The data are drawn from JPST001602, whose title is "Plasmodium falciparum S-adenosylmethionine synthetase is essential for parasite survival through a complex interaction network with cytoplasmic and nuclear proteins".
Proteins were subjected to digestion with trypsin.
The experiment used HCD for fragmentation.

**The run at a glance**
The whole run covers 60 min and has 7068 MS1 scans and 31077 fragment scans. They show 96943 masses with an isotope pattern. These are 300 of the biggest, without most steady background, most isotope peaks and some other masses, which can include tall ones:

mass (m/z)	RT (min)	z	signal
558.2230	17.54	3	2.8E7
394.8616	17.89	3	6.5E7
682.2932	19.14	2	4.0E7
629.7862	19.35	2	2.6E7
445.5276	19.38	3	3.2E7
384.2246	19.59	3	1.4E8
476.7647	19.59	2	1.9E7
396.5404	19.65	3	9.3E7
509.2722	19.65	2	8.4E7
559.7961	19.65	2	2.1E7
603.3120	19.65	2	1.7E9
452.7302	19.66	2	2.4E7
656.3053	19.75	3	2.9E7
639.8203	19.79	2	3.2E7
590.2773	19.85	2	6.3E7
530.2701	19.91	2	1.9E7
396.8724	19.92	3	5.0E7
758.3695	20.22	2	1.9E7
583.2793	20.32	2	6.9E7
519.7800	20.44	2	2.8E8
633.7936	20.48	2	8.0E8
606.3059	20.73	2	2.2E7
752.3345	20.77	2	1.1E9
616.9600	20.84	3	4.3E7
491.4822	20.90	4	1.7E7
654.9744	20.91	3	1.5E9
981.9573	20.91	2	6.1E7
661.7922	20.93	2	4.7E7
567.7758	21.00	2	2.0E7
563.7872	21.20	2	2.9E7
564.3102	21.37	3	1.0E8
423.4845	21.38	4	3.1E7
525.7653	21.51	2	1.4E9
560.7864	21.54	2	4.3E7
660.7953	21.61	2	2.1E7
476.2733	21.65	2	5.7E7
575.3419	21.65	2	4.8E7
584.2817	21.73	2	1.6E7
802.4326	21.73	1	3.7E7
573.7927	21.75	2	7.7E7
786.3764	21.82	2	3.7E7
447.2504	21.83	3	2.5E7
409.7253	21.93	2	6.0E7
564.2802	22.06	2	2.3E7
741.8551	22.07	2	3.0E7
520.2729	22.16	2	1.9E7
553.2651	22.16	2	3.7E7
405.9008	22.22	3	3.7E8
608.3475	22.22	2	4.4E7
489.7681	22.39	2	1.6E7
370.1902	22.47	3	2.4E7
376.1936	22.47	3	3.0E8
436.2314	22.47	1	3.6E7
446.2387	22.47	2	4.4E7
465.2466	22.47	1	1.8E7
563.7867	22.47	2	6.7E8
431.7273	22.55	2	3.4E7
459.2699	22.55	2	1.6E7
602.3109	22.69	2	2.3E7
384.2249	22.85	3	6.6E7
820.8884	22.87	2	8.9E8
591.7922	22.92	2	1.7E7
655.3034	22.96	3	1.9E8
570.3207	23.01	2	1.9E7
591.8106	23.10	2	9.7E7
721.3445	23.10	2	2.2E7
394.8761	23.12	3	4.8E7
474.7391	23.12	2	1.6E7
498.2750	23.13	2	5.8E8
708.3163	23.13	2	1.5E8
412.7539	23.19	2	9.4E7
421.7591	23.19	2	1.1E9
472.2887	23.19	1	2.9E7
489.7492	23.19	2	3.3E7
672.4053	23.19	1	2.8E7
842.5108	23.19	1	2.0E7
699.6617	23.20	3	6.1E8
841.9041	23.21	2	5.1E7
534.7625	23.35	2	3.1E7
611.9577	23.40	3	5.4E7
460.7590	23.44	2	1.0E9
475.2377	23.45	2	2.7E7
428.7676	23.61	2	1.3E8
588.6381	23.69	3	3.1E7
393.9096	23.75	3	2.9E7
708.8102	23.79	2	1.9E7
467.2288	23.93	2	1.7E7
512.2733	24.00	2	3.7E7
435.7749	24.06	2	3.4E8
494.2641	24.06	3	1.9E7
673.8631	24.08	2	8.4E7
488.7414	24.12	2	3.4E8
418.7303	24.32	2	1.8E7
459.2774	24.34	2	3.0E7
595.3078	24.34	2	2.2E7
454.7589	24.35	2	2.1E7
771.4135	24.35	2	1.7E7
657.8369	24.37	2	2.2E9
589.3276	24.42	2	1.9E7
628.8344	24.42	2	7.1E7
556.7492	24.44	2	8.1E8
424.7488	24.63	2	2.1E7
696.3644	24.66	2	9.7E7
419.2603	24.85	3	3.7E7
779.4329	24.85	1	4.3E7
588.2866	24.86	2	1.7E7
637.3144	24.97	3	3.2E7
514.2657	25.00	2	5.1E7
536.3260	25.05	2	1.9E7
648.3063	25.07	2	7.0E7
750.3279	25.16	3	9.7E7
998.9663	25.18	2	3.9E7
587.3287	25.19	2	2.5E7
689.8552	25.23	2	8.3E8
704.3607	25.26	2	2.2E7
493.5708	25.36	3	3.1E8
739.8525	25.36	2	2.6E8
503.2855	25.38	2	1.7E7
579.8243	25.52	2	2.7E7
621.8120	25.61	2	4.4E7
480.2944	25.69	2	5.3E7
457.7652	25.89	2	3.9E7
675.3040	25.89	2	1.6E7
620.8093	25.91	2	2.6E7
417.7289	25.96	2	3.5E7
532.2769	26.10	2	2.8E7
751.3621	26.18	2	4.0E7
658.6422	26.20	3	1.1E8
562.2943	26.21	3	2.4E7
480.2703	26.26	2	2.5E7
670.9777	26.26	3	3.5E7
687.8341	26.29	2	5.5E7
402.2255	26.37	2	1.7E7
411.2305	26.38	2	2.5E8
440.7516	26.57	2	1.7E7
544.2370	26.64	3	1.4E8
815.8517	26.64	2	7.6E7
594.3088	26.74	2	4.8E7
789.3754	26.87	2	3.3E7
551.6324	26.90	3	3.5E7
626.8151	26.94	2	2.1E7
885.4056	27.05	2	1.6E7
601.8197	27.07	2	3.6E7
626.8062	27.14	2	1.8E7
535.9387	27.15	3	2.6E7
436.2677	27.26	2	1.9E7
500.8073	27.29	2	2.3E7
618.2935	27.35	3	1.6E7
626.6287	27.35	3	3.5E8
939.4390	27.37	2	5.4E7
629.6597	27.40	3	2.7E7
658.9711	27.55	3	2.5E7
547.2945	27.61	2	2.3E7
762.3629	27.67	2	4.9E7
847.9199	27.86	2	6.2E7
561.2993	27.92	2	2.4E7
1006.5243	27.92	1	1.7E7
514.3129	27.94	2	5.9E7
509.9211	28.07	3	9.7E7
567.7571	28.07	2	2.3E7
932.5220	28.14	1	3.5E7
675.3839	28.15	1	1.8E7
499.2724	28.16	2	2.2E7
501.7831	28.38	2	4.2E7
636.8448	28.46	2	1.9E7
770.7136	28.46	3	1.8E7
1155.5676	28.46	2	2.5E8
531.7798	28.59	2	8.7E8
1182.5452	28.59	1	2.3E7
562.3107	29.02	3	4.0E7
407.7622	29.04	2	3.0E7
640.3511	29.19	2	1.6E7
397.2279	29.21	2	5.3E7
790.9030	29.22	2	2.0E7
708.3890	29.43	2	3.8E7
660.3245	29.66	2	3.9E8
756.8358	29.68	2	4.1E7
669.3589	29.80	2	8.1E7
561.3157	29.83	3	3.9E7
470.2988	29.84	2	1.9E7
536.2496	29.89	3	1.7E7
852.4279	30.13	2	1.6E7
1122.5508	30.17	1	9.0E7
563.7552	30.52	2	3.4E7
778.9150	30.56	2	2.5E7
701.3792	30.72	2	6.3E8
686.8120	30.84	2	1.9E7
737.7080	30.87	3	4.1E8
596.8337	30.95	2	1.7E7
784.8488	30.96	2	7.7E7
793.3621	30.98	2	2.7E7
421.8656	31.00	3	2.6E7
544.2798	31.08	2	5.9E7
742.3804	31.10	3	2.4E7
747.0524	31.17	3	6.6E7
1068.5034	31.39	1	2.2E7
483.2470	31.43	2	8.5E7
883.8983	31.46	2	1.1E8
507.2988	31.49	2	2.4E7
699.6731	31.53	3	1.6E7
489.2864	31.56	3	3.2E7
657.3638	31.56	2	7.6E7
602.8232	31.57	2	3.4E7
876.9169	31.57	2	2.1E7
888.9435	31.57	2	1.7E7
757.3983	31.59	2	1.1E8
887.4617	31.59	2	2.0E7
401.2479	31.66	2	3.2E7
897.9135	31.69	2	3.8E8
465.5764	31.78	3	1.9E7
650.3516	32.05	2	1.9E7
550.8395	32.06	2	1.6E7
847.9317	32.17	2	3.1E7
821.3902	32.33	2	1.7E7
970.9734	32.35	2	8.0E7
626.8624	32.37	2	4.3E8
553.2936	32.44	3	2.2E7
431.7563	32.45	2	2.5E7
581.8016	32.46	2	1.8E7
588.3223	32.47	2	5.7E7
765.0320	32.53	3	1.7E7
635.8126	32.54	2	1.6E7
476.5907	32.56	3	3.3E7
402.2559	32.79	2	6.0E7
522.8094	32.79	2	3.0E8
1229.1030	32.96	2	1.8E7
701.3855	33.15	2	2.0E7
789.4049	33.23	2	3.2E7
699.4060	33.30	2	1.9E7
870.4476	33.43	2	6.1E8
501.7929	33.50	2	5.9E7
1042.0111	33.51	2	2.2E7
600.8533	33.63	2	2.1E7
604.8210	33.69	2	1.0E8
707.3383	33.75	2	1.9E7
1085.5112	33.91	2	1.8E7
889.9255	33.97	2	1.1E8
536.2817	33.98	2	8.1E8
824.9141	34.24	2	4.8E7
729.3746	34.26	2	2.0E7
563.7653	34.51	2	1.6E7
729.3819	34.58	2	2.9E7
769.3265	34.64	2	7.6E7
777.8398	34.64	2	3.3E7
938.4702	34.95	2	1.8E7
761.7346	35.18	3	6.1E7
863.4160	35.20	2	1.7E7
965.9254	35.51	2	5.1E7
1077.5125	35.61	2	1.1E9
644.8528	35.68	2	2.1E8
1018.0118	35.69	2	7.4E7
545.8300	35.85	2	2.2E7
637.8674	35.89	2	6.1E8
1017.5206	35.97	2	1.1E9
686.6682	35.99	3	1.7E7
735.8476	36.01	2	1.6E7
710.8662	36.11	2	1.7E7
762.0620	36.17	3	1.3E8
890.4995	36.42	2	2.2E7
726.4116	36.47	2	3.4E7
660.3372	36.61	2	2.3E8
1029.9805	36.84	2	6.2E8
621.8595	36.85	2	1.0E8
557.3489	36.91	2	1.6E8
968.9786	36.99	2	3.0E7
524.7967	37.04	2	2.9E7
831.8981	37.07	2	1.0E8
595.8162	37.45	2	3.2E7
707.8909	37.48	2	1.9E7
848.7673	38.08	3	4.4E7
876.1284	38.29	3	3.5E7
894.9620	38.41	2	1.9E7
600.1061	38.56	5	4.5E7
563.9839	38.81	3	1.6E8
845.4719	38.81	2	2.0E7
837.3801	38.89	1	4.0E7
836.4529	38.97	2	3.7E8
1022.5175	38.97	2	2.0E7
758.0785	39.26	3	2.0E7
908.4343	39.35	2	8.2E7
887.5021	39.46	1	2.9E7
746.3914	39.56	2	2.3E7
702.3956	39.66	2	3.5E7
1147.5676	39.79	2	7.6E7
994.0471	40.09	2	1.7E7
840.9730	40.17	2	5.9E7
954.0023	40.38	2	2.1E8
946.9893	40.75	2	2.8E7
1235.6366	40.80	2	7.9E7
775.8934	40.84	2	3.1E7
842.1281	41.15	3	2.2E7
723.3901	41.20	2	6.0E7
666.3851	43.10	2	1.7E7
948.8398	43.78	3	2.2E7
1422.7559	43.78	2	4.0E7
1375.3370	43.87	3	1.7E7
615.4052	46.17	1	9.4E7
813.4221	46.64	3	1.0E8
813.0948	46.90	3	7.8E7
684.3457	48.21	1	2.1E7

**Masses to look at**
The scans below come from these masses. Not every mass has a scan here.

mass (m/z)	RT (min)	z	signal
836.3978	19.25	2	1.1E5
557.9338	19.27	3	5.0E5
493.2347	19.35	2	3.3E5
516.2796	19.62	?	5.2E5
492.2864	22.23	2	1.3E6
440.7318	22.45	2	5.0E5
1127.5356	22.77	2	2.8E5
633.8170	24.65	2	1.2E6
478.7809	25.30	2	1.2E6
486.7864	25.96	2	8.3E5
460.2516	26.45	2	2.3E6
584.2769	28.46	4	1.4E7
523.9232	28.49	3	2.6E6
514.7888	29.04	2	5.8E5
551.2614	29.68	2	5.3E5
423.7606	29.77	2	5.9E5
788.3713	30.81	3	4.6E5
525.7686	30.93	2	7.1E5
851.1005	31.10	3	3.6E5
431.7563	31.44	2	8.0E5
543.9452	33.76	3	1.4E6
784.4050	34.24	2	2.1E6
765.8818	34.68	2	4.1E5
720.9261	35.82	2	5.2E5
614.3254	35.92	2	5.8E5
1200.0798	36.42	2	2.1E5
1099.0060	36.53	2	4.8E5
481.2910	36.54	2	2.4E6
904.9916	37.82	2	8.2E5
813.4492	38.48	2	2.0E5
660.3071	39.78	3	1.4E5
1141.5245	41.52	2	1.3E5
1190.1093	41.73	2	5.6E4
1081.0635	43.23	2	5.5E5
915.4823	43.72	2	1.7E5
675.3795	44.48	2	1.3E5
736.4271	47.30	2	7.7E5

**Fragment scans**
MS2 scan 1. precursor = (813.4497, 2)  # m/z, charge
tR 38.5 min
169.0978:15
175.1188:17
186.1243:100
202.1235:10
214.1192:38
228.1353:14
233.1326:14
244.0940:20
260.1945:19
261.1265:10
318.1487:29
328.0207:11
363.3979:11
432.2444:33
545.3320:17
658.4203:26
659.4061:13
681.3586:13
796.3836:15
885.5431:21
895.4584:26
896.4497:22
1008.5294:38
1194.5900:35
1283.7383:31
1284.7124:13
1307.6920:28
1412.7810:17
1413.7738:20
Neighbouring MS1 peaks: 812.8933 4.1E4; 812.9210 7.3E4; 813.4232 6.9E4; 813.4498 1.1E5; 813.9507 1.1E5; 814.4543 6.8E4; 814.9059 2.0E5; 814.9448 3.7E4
Assigned peaks: y2 +LK 260.1945; y4 +GD 432.2444; y5 +L 545.3320; y6 +L 658.4203; y8 +NL 885.5431; y12 1283.7383; y13 +E 1412.7810; b2 +NV 214.1192; a2 186.1243; NL internal 228.1353; y13 iso1 1413.7738
Peptide call: NVEGNNLNLLLGDLK
Est. probability: 99%

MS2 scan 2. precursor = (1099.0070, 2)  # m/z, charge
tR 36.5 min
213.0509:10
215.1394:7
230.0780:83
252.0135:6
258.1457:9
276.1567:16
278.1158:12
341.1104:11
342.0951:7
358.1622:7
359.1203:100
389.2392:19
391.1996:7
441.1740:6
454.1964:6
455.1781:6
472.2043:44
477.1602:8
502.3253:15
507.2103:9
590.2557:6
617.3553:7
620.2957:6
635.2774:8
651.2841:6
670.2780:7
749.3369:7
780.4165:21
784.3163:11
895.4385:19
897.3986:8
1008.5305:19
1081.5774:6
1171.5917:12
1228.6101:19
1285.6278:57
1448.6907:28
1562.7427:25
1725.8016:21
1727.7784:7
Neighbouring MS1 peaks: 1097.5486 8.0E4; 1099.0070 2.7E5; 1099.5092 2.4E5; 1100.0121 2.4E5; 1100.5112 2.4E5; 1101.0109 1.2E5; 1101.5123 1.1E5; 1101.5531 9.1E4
Assigned peaks: y2 +EK 276.1567; y3 +I 389.2392; y4 +I 502.3253; y5 +D 617.3553; y6 +Y 780.4165; y7 +D 895.4385; y8 +L 1008.5305; y9 +Y 1171.5917; y10 +G 1228.6101; y11 +G 1285.6278; y12 +Y 1448.6907; y13 +N 1562.7427; y14 +Y 1725.8016; b2 +ND 230.0780; b3 +E 359.1203; b4 +L 472.2043; b5 +Y 635.2774; y2-H2O 258.1457; b2-NH3 213.0509; b3-H2O 341.1104; b3-NH3 342.0951; b4-H2O 454.1964; b4-NH3 455.1781; YN internal 278.1158; DEL internal 358.1622; LYN internal 391.1996; LDYD internal 507.2103
Peptide call: NDELYNYGGYLDYDIIEK
Est. probability: 99%

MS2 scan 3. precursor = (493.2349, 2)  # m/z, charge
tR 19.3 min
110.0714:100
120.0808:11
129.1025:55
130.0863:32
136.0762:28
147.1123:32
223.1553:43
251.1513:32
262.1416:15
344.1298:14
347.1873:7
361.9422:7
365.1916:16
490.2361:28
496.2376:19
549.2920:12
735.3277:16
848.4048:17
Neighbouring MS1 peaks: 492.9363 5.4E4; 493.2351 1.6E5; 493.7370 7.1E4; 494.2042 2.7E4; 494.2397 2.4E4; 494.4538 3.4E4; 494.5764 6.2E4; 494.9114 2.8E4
Assigned peaks: y1 +K 147.1123; y2 +D 262.1416; y4 +PM 490.2361; y6 +NM 735.3277; y7 +L 848.4048; b2 +HL 251.1513; b3 +N 365.1916; b4 +M 496.2376; y1-H2O 129.1025; y1-NH3 130.0863; b3-H2O 347.1873; a2 223.1553; PMD internal 344.1298; Imm-H 110.0714
Peptide call: HLNMPMDK
Est. probability: 99%

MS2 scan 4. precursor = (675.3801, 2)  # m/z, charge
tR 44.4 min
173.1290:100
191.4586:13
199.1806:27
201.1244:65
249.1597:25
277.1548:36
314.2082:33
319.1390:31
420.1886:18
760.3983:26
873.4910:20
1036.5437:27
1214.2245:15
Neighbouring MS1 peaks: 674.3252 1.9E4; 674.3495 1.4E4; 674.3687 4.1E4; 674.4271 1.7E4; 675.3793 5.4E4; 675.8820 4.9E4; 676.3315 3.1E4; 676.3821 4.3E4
Assigned peaks: y2 +HY 319.1390; y3 +T 420.1886; y6 +LNL 760.3983; y7 +L 873.4910; y8 +Y 1036.5437; b2 +SI 201.1244; b3 +L 314.2082; a2 173.1290; LY-CO internal 249.1597; LY internal 277.1548
Peptide call: SILYLLNLTHY
Est. probability: 99%

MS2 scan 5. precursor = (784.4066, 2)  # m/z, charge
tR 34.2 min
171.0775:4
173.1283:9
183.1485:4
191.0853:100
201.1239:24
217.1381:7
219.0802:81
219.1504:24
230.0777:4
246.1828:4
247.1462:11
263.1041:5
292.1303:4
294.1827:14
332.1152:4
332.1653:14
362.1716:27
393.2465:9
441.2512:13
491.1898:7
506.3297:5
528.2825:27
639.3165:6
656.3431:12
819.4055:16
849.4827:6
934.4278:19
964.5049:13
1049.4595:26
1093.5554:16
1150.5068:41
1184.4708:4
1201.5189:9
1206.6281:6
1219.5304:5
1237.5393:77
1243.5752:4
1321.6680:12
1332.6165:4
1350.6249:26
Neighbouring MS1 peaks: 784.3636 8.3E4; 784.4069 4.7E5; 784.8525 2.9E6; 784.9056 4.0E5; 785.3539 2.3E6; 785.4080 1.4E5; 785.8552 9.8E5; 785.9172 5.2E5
Assigned peaks: y2 +VK 246.1828; y3 +F 393.2465; y4 +I 506.3297; y7 +SQQ 849.4827; y8 +D 964.5049; y9 +E 1093.5554; y10 +I 1206.6281; y11 +D 1321.6680; b2 +VF 247.1462; b3 +D 362.1716; b8 934.4278; a2 219.1504
Peptide call: VFDIEDSQQIFVK
Est. probability: 99%
Likely also present: SMLSTDDYQSFFK, charge 2, m/z 784.85; its peaks: b2 219.0802; y2 294.1827; b3 332.1653; y3 441.2512; y4 528.2825; y5 656.3431; y6 819.4055; y8 1049.4595; y9 1150.5068; y10 1237.5393; y11 1350.6249

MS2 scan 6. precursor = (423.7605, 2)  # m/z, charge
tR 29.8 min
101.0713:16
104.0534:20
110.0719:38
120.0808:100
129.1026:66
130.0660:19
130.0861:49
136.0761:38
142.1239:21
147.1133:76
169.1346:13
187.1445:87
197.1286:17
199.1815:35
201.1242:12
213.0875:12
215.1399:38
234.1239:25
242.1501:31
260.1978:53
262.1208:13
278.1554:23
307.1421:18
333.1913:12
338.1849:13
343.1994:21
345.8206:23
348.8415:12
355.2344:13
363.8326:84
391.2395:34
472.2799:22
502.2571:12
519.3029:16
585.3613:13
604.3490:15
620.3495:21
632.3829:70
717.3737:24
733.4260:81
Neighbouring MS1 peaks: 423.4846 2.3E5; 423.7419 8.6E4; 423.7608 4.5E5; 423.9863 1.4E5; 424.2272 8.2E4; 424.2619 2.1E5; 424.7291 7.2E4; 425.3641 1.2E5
Assigned peaks: y1 +K 147.1133; y2 +M 278.1554; y3 +L 391.2395; y4 +Q 519.3029; y5 +L 632.3829; y6 +T 733.4260; b2 +IT 215.1399; y1-H2O 129.1026; y1-NH3 130.0861; b2-H2O 197.1286; a2 187.1445; TLQ internal 343.1994; LQL internal 355.2344; Imm-Q 101.0713; Imm-M 104.0534
Peptide call: ITLQLMK
Est. probability: 99%

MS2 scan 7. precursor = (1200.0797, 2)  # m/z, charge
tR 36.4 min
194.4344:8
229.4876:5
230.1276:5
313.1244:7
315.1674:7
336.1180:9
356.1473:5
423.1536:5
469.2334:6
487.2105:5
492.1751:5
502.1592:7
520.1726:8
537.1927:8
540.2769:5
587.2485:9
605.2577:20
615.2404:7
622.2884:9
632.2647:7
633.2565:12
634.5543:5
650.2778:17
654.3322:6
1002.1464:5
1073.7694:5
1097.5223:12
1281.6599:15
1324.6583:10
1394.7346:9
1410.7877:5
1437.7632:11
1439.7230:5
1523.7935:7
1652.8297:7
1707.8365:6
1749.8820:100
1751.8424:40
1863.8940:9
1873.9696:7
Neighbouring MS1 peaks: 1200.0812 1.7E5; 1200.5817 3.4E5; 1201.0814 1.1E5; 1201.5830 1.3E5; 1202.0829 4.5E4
Assigned peaks: y2 +MY 313.1244; y9 1097.5223; y11 +AI 1281.6599; y12 +I 1394.7346; y13 +E 1523.7935; y14 +E 1652.8297; y15 +P 1749.8820; b3 +YGD 336.1180; b4 +S 423.1536; b5 +N 537.1927; b6 +L 650.2778; b5-NH3 520.1726; b6-H2O 632.2647; b6-NH3 633.2565; a6 622.2884; SNL internal 315.1674; PEE internal 356.1473; LPEE internal 469.2334
Peptide call: YGDSNLPEEIAIRPTSETIMY
Est. probability: 99%

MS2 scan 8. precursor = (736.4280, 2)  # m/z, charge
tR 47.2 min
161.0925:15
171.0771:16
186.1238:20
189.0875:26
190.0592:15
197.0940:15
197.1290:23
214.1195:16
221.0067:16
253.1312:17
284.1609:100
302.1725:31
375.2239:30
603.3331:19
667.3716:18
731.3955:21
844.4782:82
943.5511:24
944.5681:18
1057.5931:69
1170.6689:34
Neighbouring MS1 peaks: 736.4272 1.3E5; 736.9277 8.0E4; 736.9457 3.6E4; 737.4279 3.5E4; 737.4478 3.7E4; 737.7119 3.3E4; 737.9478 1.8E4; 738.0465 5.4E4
Assigned peaks: y3 +VEK 375.2239; y5 +DI 603.3331; y6 +Q 731.3955; y7 +L 844.4782; y8 +V 943.5511; y9 +N 1057.5931; y10 +L 1170.6689; b2 +TS 189.0875; b3 +L 302.1725; b2-H2O 171.0771; b3-H2O 284.1609; a2 161.0925; NV-CO internal 186.1238; NV internal 214.1195
Peptide call: TSLLNVLQDIVEK
Est. probability: 99%

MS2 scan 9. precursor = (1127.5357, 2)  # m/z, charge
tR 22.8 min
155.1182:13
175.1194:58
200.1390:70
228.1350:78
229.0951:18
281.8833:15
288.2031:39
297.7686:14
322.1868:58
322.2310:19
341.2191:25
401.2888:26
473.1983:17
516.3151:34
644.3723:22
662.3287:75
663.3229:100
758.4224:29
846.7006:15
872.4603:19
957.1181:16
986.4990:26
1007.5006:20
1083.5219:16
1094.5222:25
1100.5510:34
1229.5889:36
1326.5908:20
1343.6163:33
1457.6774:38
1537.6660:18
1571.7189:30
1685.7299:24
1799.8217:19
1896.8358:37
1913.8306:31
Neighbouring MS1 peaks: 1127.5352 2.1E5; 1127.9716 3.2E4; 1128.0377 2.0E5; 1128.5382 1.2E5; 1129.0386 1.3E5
Assigned peaks: y1 +R 175.1194; y2 +I 288.2031; y3 +I 401.2888; y4 +D 516.3151; y5 +Q 644.3723; y6 +N 758.4224; y7 +N 872.4603; y8 +N 986.4990; y9 +N 1100.5510; y10 +E 1229.5889; y11 +N 1343.6163; y12 +N 1457.6774; y13 +N 1571.7189; y15 +NN 1799.8217; y16 +N 1913.8306; b2 +NI 228.1350; b3 +I 341.2191; y9-NH3 1083.5219; y11-NH3 1326.5908; y11-H2O(2+) 663.3229; y16-NH3 1896.8358; a2 200.1390; NN internal 229.0951
Peptide call: NIINNNNNNENNNNQDIIR
Est. probability: 99%

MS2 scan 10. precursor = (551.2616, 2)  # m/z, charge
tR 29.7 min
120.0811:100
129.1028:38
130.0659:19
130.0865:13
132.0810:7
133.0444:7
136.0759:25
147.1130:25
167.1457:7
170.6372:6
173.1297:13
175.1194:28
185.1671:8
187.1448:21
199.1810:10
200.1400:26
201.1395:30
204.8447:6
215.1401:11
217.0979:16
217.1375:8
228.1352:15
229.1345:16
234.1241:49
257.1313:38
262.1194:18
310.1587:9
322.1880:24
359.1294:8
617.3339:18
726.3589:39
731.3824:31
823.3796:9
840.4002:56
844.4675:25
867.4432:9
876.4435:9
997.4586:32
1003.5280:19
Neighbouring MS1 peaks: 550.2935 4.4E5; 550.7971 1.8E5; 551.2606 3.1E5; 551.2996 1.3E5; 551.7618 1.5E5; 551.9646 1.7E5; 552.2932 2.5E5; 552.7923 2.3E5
Assigned peaks: y1 +R 175.1194; y2 +F 322.1880; y5 +FQE 726.3589; y6 +N 840.4002; b2 +NF 262.1194; y6-NH3 823.3796; a2 234.1241; Imm-F 120.0811
Peptide call: NFNFQEFR
Est. probability: 60%
Also possible: FNNMSGIYR, 5%

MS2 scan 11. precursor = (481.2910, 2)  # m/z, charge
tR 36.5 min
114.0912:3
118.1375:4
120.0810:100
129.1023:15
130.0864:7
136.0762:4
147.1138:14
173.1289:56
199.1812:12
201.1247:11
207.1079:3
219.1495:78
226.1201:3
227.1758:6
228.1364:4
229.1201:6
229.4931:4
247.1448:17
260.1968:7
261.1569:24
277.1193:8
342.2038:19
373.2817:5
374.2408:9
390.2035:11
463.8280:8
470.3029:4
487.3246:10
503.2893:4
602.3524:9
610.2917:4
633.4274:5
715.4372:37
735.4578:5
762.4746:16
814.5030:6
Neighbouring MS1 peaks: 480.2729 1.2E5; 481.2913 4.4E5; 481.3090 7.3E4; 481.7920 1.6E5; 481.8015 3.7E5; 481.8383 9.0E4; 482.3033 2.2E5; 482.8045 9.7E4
Assigned peaks: y1 +K 147.1138; y2 +N 261.1569; y3 +L 374.2408; y4 +L 487.3246; y5 +D 602.3524; y6 +L 715.4372; y7 +V 814.5030; b2 +FV 247.1448; y1-H2O 129.1023; y1-NH3 130.0864; y4-NH3 470.3029; a2 219.1495; LL-CO internal 199.1812; LD-CO internal 201.1247; LL internal 227.1758; LN internal 228.1364; LD internal 229.1201; LDL internal 342.2038; Imm-F 120.0810
Peptide call: FVLDLLNK
Est. probability: 90%
Also possible: FVLDIINK, 5%

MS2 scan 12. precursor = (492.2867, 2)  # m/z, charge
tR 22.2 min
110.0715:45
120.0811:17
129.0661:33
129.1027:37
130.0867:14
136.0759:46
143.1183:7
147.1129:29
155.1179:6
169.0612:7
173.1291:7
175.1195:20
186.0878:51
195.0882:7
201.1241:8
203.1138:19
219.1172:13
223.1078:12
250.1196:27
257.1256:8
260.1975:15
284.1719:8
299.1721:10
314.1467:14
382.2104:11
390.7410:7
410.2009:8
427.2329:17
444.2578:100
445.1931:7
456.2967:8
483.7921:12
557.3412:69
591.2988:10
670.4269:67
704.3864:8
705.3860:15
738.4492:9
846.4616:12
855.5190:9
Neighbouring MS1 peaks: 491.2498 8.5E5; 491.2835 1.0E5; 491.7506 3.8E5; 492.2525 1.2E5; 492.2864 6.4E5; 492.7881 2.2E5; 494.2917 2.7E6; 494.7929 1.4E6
Assigned peaks: y1 +R 175.1195; y4 +PTA 444.2578; y5 +I 557.3412; y6 +I 670.4269; b2 +GA 129.0661; b3 +G 186.0878; b4 +Q 314.1467; b5 +I 427.2329; y7-H2O(2+) 390.7410; b5-NH3 410.2009; AGQ internal 257.1256; GQI internal 299.1721
Peptide call: GAGQIIPTAR
Est. probability: 99%

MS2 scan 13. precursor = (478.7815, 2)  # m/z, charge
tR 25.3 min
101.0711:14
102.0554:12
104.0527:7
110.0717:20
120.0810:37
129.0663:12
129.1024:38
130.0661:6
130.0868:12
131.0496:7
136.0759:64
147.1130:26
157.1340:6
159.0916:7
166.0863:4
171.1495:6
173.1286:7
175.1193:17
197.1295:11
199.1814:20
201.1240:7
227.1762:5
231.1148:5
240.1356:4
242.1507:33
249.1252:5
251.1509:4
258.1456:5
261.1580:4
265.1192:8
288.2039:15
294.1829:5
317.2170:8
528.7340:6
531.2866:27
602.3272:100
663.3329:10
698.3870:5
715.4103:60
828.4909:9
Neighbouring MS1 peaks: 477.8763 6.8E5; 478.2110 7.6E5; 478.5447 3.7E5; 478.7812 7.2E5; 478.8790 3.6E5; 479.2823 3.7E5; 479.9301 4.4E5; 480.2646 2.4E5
Assigned peaks: y1 +R 175.1193; y2 +I 288.2039; y4 +NE 531.2866; y5 +A 602.3272; y6 +L 715.4103; y7 +L 828.4909; b2 +GA 129.0663; b3 +L 242.1507; y6-NH3 698.3870; a2 101.0711; LL-CO internal 199.1814; LL internal 227.1762; Imm-E 102.0554
Peptide call: GALLANEIR
Est. probability: 99%

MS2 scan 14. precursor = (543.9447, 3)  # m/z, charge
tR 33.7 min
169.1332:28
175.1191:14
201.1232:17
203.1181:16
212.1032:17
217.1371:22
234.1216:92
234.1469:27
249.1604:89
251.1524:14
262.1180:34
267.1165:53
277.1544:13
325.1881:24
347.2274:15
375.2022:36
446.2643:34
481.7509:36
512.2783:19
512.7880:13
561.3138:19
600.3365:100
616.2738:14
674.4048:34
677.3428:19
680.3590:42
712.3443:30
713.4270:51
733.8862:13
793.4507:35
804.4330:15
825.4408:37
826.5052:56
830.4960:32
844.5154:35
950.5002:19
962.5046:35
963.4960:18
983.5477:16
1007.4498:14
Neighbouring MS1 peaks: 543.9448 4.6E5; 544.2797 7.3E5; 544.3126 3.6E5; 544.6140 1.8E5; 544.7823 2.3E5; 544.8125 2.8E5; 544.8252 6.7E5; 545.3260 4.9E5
Assigned peaks: y2 +SK 234.1469; y3 +I 347.2274; y6 +YSD 712.3443; y7 +L 825.4408; y8 +H 962.5046; y8(2+) 481.7509; y11(2+) +DYI 677.3428; y12(2+) +L 733.8862; b2 +YL 277.1544; a2 249.1604
Peptide call: YLDYIHLYSDISK
Est. probability: 99%
Likely also present: NFLLPNIEK, charge 2, m/z 544.31; its peaks: b2 262.1180; b3 375.2022; y5 600.3365; y6 713.4270; y7 826.5052

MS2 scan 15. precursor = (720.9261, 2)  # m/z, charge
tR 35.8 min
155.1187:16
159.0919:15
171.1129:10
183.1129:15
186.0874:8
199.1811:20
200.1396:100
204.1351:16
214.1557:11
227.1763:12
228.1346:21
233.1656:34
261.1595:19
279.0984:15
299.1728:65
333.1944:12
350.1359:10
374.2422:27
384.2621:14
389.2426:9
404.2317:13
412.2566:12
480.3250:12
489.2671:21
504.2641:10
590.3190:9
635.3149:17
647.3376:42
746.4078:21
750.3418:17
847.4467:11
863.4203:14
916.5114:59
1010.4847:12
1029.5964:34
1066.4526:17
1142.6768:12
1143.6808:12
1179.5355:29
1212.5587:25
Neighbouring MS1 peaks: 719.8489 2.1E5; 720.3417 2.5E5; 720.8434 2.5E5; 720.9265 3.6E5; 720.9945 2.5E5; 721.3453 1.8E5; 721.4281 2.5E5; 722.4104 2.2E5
Assigned peaks: y2 +GK 204.1351; y4 +GI 374.2422; y5 +N(deam) 489.2671; y6 +T 590.3190; y7 +G 647.3376; y8 +V 746.4078; y10 +GL 916.5114; y11 +L 1029.5964; y12 +I 1142.6768; b2 +LG 171.1129; b3 +Q 299.1728; b4 +I 412.2566; a4 384.2621; GIG internal 228.1346; y12 iso1 1143.6808
Peptide call: LGQILGLVGTN(deam)GIGK
Est. probability: 99%

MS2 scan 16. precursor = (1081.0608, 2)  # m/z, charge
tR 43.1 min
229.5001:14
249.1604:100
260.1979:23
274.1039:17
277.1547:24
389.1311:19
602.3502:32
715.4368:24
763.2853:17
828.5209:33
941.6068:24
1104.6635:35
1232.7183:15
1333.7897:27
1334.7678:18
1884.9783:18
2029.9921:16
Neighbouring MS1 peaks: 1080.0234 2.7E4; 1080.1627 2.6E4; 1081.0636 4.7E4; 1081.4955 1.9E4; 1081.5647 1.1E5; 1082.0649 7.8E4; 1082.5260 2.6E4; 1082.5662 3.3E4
Assigned peaks: y2 +LK 260.1979; y5 +NEV 602.3502; y6 +L 715.4368; y7 +L 828.5209; y8 +L 941.6068; y9 +Y 1104.6635; y10 +Q 1232.7183; y11 +T 1333.7897; y16 1884.9783; b2 +YI 277.1547; a2 249.1604; SGE internal 274.1039; SGED internal 389.1311
Peptide call: YISGEDYTQYLLLNEVLK
Est. probability: 99%

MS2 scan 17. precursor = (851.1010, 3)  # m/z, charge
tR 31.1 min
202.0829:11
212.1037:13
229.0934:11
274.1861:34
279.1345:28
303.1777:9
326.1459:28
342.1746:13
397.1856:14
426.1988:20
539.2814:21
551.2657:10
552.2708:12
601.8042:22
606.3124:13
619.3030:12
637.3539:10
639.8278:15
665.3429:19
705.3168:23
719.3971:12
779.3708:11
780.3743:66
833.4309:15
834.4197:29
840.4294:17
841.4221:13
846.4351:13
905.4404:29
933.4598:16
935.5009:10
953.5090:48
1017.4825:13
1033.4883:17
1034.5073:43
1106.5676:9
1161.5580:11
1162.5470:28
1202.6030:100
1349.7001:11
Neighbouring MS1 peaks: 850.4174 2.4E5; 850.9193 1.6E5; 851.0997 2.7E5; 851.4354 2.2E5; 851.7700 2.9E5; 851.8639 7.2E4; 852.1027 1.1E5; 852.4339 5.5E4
Assigned peaks: y2 +VR 274.1861; y7 846.4351; y8 +S 933.4598; y9 +T 1034.5073; y11 +PA 1202.6030; y11(2+) 601.8042; b7 840.4294; b8 +I 953.5090; b11(2+) +PNN 639.8278; b12 +A 1349.7001; y9-NH3 1017.4825; b8-H2O 935.5009; PN internal 212.1037; NN internal 229.0934; PNN internal 326.1459; PNNA internal 397.1856
Peptide call: TPYVHIEIPNNAPATSTNIEDVR
Est. probability: 90%

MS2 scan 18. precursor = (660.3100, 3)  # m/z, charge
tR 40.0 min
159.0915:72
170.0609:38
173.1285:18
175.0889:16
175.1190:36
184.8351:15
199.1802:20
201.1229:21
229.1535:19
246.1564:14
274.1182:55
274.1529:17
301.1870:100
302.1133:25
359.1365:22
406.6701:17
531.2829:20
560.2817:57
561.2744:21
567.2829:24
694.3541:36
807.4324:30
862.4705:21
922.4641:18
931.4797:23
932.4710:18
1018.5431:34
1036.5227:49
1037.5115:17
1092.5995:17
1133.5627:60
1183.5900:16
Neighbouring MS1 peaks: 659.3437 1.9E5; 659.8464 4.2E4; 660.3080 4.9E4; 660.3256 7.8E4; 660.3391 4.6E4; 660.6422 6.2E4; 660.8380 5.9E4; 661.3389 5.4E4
Assigned peaks: none
Peptide call: no peptide assigned

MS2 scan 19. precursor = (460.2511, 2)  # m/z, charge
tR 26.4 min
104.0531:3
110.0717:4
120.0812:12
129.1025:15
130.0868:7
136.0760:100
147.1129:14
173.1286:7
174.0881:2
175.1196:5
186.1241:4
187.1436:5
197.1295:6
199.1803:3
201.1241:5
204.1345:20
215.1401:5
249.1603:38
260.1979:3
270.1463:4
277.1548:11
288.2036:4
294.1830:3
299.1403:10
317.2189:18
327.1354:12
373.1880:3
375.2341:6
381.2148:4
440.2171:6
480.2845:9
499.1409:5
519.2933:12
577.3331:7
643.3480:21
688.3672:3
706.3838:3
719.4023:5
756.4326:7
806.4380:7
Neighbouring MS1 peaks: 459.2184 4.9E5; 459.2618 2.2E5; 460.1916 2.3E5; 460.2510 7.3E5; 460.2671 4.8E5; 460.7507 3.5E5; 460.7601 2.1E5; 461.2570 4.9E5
Assigned peaks: y1 +K 147.1129; y2 +G 204.1345; y3 +I 317.2189; y4 +Y 480.2845; y5 +Y 643.3480; y6 +L 756.4326; b2 +YL 277.1548; b3 +Y 440.2171; y1-H2O 129.1025; y1-NH3 130.0868; y2-H2O 186.1241; a2 249.1603; YY-CO internal 299.1403; YY internal 327.1354; Imm-Y 136.0760
Peptide call: YLYYIGK
Est. probability: 99%

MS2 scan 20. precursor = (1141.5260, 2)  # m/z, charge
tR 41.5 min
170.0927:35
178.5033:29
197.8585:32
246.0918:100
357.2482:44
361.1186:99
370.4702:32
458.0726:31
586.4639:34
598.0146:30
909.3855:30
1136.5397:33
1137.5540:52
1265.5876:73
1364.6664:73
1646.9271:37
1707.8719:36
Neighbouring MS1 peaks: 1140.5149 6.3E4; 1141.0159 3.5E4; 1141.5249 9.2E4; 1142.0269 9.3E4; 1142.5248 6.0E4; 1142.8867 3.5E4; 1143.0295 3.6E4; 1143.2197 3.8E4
Assigned peaks: y3 +PLK 357.2482; y10 1136.5397; y11 +E 1265.5876; y12 +V 1364.6664; b2 +NM 246.0918; b3 +D 361.1186
Peptide call: NMDITDDIVEMNNAFSDPLK
Est. probability: 90%

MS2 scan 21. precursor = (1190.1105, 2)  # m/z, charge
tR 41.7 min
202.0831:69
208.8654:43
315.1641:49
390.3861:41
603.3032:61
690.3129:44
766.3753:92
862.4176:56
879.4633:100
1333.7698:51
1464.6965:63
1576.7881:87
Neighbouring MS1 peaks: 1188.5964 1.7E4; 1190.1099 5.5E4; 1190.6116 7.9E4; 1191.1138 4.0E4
Assigned peaks: y5 603.3032; y6 +Y 766.3753; y7 +L 879.4633; y13 1576.7881; b2 +SN 202.0831; b3 +I 315.1641; b6 +FNN 690.3129; y7-NH3 862.4176
Peptide call: SNIFNNILNENNILYNDINK
Est. probability: 90%

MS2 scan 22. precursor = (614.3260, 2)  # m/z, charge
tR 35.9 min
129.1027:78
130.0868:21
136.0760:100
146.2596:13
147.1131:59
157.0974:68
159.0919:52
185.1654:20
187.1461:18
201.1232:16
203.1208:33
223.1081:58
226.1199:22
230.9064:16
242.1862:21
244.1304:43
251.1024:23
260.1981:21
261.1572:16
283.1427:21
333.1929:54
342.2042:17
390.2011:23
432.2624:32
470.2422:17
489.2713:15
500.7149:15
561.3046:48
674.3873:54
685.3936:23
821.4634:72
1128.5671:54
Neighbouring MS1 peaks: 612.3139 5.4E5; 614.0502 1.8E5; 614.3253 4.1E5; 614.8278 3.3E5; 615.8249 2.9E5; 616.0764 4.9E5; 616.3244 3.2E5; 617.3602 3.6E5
Assigned peaks: y1 +K 147.1131; y2 +W 333.1929; y3 +V 432.2624; y4 +E 561.3046; y5 +I 674.3873; y6 +F 821.4634; y9 +GSY 1128.5671; b2 +VG 157.0974; b3 +S 244.1304; y1-NH3 130.0868; b3-H2O 226.1199; a2 129.1027; SY-CO internal 223.1081; SY internal 251.1024; IEV internal 342.2042; FIE internal 390.2011; FIEV internal 489.2713; Imm-Y 136.0760; Imm-W 159.0919
Peptide call: VGSYFIEVWK
Est. probability: 99%

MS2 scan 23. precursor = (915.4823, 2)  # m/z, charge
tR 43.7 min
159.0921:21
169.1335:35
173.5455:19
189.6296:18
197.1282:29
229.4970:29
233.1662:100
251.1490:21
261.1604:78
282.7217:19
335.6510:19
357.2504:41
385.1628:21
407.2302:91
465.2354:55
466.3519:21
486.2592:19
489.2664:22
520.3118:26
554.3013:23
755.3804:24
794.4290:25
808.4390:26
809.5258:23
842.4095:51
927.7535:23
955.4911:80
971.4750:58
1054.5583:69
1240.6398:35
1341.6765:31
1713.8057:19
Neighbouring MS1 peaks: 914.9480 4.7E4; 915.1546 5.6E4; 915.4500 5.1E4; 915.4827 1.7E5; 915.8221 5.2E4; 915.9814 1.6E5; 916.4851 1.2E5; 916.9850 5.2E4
Assigned peaks: y3 +PYK 407.2302; y4 +F 554.3013; y6 +SN 755.3804; y7 +S 842.4095; y8 +L 955.4911; y9 +V 1054.5583; y10 +W 1240.6398; y11 +T 1341.6765; b2 +IF 261.1604; b4 +ID 489.2664; a2 233.1662; Imm-W 159.0921
Peptide call: IFIDTWVLSSNFPYK
Est. probability: 99%

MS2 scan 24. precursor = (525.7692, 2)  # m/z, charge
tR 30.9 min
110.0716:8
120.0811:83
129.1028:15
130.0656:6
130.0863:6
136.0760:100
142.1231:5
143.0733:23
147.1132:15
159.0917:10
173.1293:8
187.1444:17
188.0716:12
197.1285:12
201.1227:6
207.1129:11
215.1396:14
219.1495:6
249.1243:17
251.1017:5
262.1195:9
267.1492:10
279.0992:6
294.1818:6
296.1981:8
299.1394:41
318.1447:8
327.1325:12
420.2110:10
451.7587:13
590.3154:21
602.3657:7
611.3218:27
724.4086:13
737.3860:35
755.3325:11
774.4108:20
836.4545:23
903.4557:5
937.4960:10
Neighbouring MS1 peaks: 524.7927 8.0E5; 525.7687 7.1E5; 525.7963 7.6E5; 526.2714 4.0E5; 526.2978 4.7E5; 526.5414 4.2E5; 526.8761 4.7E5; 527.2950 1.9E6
Assigned peaks: y1 +K 147.1132; y2 +F 294.1818; y5 +PGY 611.3218; y6 +L 724.4086; b2 +YY 327.1325; y1-H2O 129.1028; y1-NH3 130.0863; y4-NH3(2+) 249.1243; a2 299.1394; PGY internal 318.1447; Imm-F 120.0811; Imm-Y 136.0760
Peptide call: YYLPGYFK
Est. probability: 95%

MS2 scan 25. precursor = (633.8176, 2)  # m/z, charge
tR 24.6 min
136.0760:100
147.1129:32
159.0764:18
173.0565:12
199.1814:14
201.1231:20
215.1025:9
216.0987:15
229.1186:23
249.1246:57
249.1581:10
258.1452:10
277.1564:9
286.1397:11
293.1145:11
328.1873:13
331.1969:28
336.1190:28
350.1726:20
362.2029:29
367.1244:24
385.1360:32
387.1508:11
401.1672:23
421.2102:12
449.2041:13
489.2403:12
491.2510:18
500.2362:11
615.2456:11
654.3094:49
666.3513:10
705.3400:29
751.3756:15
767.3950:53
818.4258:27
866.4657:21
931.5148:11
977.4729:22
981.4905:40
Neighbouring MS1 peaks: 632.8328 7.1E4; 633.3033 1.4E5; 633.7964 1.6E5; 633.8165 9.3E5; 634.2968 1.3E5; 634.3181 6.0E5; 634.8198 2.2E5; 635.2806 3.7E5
Assigned peaks: y1 +K 147.1129; y3 +SQ 362.2029; y4 +E 491.2510; y5 +Y 654.3094; y6 +I 767.3950; y7 +V 866.4657; y8 +D 981.4905; b2 +GD 173.0565; b3 +I 286.1397; b4 +D 401.1672; b5 +V 500.2362; a3 258.1452; DI-CO internal 201.1231; DV internal 215.1025; SQ internal 216.0987; DI internal 229.1186; IY-CO internal 249.1581; IY internal 277.1564; YE internal 293.1145; IDV internal 328.1873; Imm-Y 136.0760
Peptide call: GDIDVIYESQK
Est. probability: 99%

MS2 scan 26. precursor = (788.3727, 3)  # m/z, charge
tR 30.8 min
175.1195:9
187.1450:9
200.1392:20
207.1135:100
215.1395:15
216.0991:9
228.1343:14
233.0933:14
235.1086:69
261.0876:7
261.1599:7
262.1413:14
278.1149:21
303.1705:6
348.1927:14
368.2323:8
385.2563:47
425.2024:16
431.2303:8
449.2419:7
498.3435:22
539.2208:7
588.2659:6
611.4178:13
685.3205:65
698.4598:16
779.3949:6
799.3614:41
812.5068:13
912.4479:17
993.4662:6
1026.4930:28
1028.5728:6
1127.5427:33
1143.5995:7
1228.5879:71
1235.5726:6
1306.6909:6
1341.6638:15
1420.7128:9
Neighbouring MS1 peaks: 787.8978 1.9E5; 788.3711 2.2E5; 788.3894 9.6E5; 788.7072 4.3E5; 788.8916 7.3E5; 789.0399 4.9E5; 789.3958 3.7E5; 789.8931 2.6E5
Assigned peaks: y1 +R 175.1195; y3 +PI 385.2563; y4 +I 498.3435; y5 +L 611.4178; y6 +S 698.4598; y7 +N 812.5068; y9 +DT 1028.5728; y10 +D 1143.5995; y12 +NY 1420.7128; y13(2+) +H 779.3949; b2 +YN 278.1149; y3-NH3 368.2323; b2-NH3 261.0876
Peptide call: YNTYYTHNYDDTNSLIPIR
Est. probability: 99%

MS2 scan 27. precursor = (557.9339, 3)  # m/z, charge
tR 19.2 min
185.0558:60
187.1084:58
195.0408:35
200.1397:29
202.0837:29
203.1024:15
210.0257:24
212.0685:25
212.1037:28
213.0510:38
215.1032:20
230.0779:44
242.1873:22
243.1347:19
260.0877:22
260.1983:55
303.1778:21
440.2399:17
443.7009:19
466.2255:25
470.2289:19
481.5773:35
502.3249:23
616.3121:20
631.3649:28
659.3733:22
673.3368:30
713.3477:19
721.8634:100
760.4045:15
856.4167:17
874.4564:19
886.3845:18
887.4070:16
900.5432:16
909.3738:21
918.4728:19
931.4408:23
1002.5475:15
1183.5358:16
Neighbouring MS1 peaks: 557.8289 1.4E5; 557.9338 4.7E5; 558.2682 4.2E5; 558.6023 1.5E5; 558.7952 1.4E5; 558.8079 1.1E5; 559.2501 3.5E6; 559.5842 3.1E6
Assigned peaks: y2 +LK 260.1983; y4 +LE 502.3249; y5 +E 631.3649; y6 +E 760.4045; y7 +N 874.4564; y8 +K 1002.5475; y10(2+) +ND 616.3121; y11(2+) +N 673.3368; y12(2+) +P 721.8634; y12(3+) 481.5773; b2 +DN 230.0779; y2-H2O 242.1873; y12-NH3(2+) 713.3477; b2-H2O 212.0685; b2-NH3 213.0510; a2 202.0837; NP internal 212.1037; EL internal 243.1347
Peptide call: DNPNNDKNEELELK
Est. probability: 99%

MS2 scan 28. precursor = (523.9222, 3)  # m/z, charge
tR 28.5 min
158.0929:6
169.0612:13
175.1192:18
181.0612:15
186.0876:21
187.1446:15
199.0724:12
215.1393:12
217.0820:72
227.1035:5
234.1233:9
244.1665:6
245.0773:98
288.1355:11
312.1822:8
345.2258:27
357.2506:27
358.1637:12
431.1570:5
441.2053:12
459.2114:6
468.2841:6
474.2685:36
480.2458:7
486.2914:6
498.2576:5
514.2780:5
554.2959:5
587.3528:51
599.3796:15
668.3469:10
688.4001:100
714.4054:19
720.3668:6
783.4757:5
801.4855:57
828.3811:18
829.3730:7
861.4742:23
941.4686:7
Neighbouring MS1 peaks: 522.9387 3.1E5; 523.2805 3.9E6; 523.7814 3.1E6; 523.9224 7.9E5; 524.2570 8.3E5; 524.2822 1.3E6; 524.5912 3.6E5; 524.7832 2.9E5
Assigned peaks: y1 +R 175.1192; y2 +H 312.1822; y4 +LE 554.2959; y5 +N 668.3469; y6 +C(cam) 828.3811; y7 +I 941.4686; y12(3+) 480.2458; y1-NH3 158.0929
Peptide call: MPEGTLIC(cam)NLEHR
Est. probability: 90%
Likely also present: DELTLEGIR, charge 2, m/z 523.28; its peaks: b2 245.0773; y3 345.2258; b3 358.1637; b4 459.2114; y4 474.2685; y5 587.3528; y6 688.4001; y7 801.4855

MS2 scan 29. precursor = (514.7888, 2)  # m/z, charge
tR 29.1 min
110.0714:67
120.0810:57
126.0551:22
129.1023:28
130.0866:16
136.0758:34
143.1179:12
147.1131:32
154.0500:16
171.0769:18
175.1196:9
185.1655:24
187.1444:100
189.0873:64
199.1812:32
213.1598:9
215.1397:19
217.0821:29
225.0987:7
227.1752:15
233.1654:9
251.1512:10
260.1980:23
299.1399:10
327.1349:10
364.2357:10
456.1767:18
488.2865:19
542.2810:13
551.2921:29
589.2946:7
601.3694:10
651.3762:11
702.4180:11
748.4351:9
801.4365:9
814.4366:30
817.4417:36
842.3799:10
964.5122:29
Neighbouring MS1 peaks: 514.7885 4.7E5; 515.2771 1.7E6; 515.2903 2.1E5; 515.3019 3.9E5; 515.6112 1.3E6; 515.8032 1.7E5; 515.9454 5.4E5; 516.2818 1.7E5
Assigned peaks: y1 +K 147.1131; y2 +L 260.1980; y5 +YEV 651.3762; y6 +Y 814.4366; b2 +TL 215.1397; y1-H2O 129.1023; y1-NH3 130.0866; a2 187.1444; YYE internal 456.1767; Imm-Y 136.0758
Peptide call: TLYYEVLK
Est. probability: 95%
Likely also present: SELLHSEFINNIK, charge 3, m/z 515.28; its peaks: b2 217.0821; y4 488.2865; y5 601.3694; y6 748.4351; y8 964.5122

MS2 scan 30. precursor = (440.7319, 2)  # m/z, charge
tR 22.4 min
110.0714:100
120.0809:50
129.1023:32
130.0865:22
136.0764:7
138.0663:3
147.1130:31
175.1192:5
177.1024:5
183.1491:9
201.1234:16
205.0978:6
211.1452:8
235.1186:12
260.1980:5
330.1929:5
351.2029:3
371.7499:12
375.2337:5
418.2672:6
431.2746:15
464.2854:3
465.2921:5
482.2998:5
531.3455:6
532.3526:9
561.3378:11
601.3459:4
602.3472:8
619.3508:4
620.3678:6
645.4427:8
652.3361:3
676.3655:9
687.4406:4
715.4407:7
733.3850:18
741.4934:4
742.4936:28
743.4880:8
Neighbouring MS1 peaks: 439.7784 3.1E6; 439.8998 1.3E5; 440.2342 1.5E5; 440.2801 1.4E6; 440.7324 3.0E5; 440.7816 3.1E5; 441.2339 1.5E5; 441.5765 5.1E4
Assigned peaks: y1 +R 175.1192; y3 +SL 375.2337; y5 +SV 561.3378; y6 +D 676.3655; y7 +G 733.3850; b2 +FG 205.0978; a2 177.1024; Imm-F 120.0809
Peptide call: FGDSVSLR
Est. probability: 85%

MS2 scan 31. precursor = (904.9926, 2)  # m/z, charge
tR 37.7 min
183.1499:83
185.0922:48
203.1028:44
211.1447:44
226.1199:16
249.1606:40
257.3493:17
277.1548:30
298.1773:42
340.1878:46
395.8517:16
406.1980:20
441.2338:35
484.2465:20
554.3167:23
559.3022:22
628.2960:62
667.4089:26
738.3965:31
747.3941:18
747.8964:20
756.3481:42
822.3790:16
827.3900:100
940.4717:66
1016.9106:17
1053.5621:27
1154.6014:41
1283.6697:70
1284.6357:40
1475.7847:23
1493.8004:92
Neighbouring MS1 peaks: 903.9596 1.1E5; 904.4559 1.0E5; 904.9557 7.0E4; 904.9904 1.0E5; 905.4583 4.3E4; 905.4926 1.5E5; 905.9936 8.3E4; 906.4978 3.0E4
Assigned peaks: y4 484.2465; y6 +GS 628.2960; y7 +Q 756.3481; y8 +A 827.3900; y9 +L 940.4717; y10 +L 1053.5621; y11 +T 1154.6014; y12 +E 1283.6697; y14 +PI 1493.8004; y14(2+) 747.3941; b2 +TT 203.1028; y14-H2O 1475.7847; b2-H2O 185.0922; b3-H2O 298.1773; b7-H2O 738.3965; IP-CO internal 183.1499; IP internal 211.1447; PIE internal 340.1878; PIET internal 441.2338; PIETL internal 554.3167; y14(2+) iso1 747.8964
Peptide call: TTIPIETLLAQGSYSSK
Est. probability: 99%

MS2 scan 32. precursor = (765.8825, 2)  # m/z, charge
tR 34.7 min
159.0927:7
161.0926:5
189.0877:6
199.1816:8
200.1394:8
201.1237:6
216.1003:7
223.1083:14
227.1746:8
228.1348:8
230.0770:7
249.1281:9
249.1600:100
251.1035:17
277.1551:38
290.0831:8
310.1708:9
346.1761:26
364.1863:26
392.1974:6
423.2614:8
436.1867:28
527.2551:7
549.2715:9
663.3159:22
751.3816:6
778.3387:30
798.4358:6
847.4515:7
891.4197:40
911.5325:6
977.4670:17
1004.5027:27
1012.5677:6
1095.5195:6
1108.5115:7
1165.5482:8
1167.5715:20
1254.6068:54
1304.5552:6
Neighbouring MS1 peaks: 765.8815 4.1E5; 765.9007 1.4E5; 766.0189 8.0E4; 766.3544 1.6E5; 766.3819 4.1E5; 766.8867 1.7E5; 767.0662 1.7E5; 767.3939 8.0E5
Assigned peaks: y3 +C(cam)EK 436.1867; y4 +L 549.2715; y5 +N 663.3159; y6 +D 778.3387; y7 +L 891.4197; y8 +L 1004.5027; y9 +Y 1167.5715; y10 +S 1254.6068; b2 +YI 277.1551; b3 +S 364.1863; b4 +Y 527.2551; b3-H2O 346.1761; a2 249.1600; LL-CO internal 199.1816; NL-CO internal 200.1394; IS internal 201.1237; SY-CO internal 223.1083; LL internal 227.1746; NL internal 228.1348; DN internal 230.0770; SY internal 251.1035; C(cam)E internal 290.0831
Peptide call: YISYLLDNLC(cam)EK
Est. probability: 99%

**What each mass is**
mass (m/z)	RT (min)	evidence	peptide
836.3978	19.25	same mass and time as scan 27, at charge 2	DNPNNDKNEELELK
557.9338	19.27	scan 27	DNPNNDKNEELELK
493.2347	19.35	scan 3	HLNMPMDK
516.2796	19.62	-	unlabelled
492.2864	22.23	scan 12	GAGQIIPTAR
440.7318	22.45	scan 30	FGDSVSLR
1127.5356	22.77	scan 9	NIINNNNNNENNNNQDIIR
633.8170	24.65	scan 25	GDIDVIYESQK
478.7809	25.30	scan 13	GALLANEIR
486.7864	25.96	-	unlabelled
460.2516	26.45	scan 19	YLYYIGK
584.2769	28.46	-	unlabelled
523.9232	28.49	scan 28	MPEGTLIC(cam)NLEHR
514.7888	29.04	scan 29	TLYYEVLK
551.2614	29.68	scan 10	NFNFQEFR (uncertain)
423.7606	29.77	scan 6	ITLQLMK
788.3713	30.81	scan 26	YNTYYTHNYDDTNSLIPIR
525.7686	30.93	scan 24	YYLPGYFK
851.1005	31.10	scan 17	TPYVHIEIPNNAPATSTNIEDVR
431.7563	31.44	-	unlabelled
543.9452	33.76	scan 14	YLDYIHLYSDISK
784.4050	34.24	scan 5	VFDIEDSQQIFVK
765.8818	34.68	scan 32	YISYLLDNLC(cam)EK
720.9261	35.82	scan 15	LGQILGLVGTN(deam)GIGK
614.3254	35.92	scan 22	VGSYFIEVWK
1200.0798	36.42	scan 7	YGDSNLPEEIAIRPTSETIMY
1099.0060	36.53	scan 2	NDELYNYGGYLDYDIIEK
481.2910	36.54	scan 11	FVLDLLNK
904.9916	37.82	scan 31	TTIPIETLLAQGSYSSK
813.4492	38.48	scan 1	NVEGNNLNLLLGDLK
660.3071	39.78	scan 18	unlabelled
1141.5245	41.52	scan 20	NMDITDDIVEMNNAFSDPLK
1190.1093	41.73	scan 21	SNIFNNILNENNILYNDINK
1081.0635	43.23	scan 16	YISGEDYTQYLLLNEVLK
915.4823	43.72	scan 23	IFIDTWVLSSNFPYK
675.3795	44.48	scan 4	SILYLLNLTHY
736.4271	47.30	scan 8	TSLLNVLQDIVEK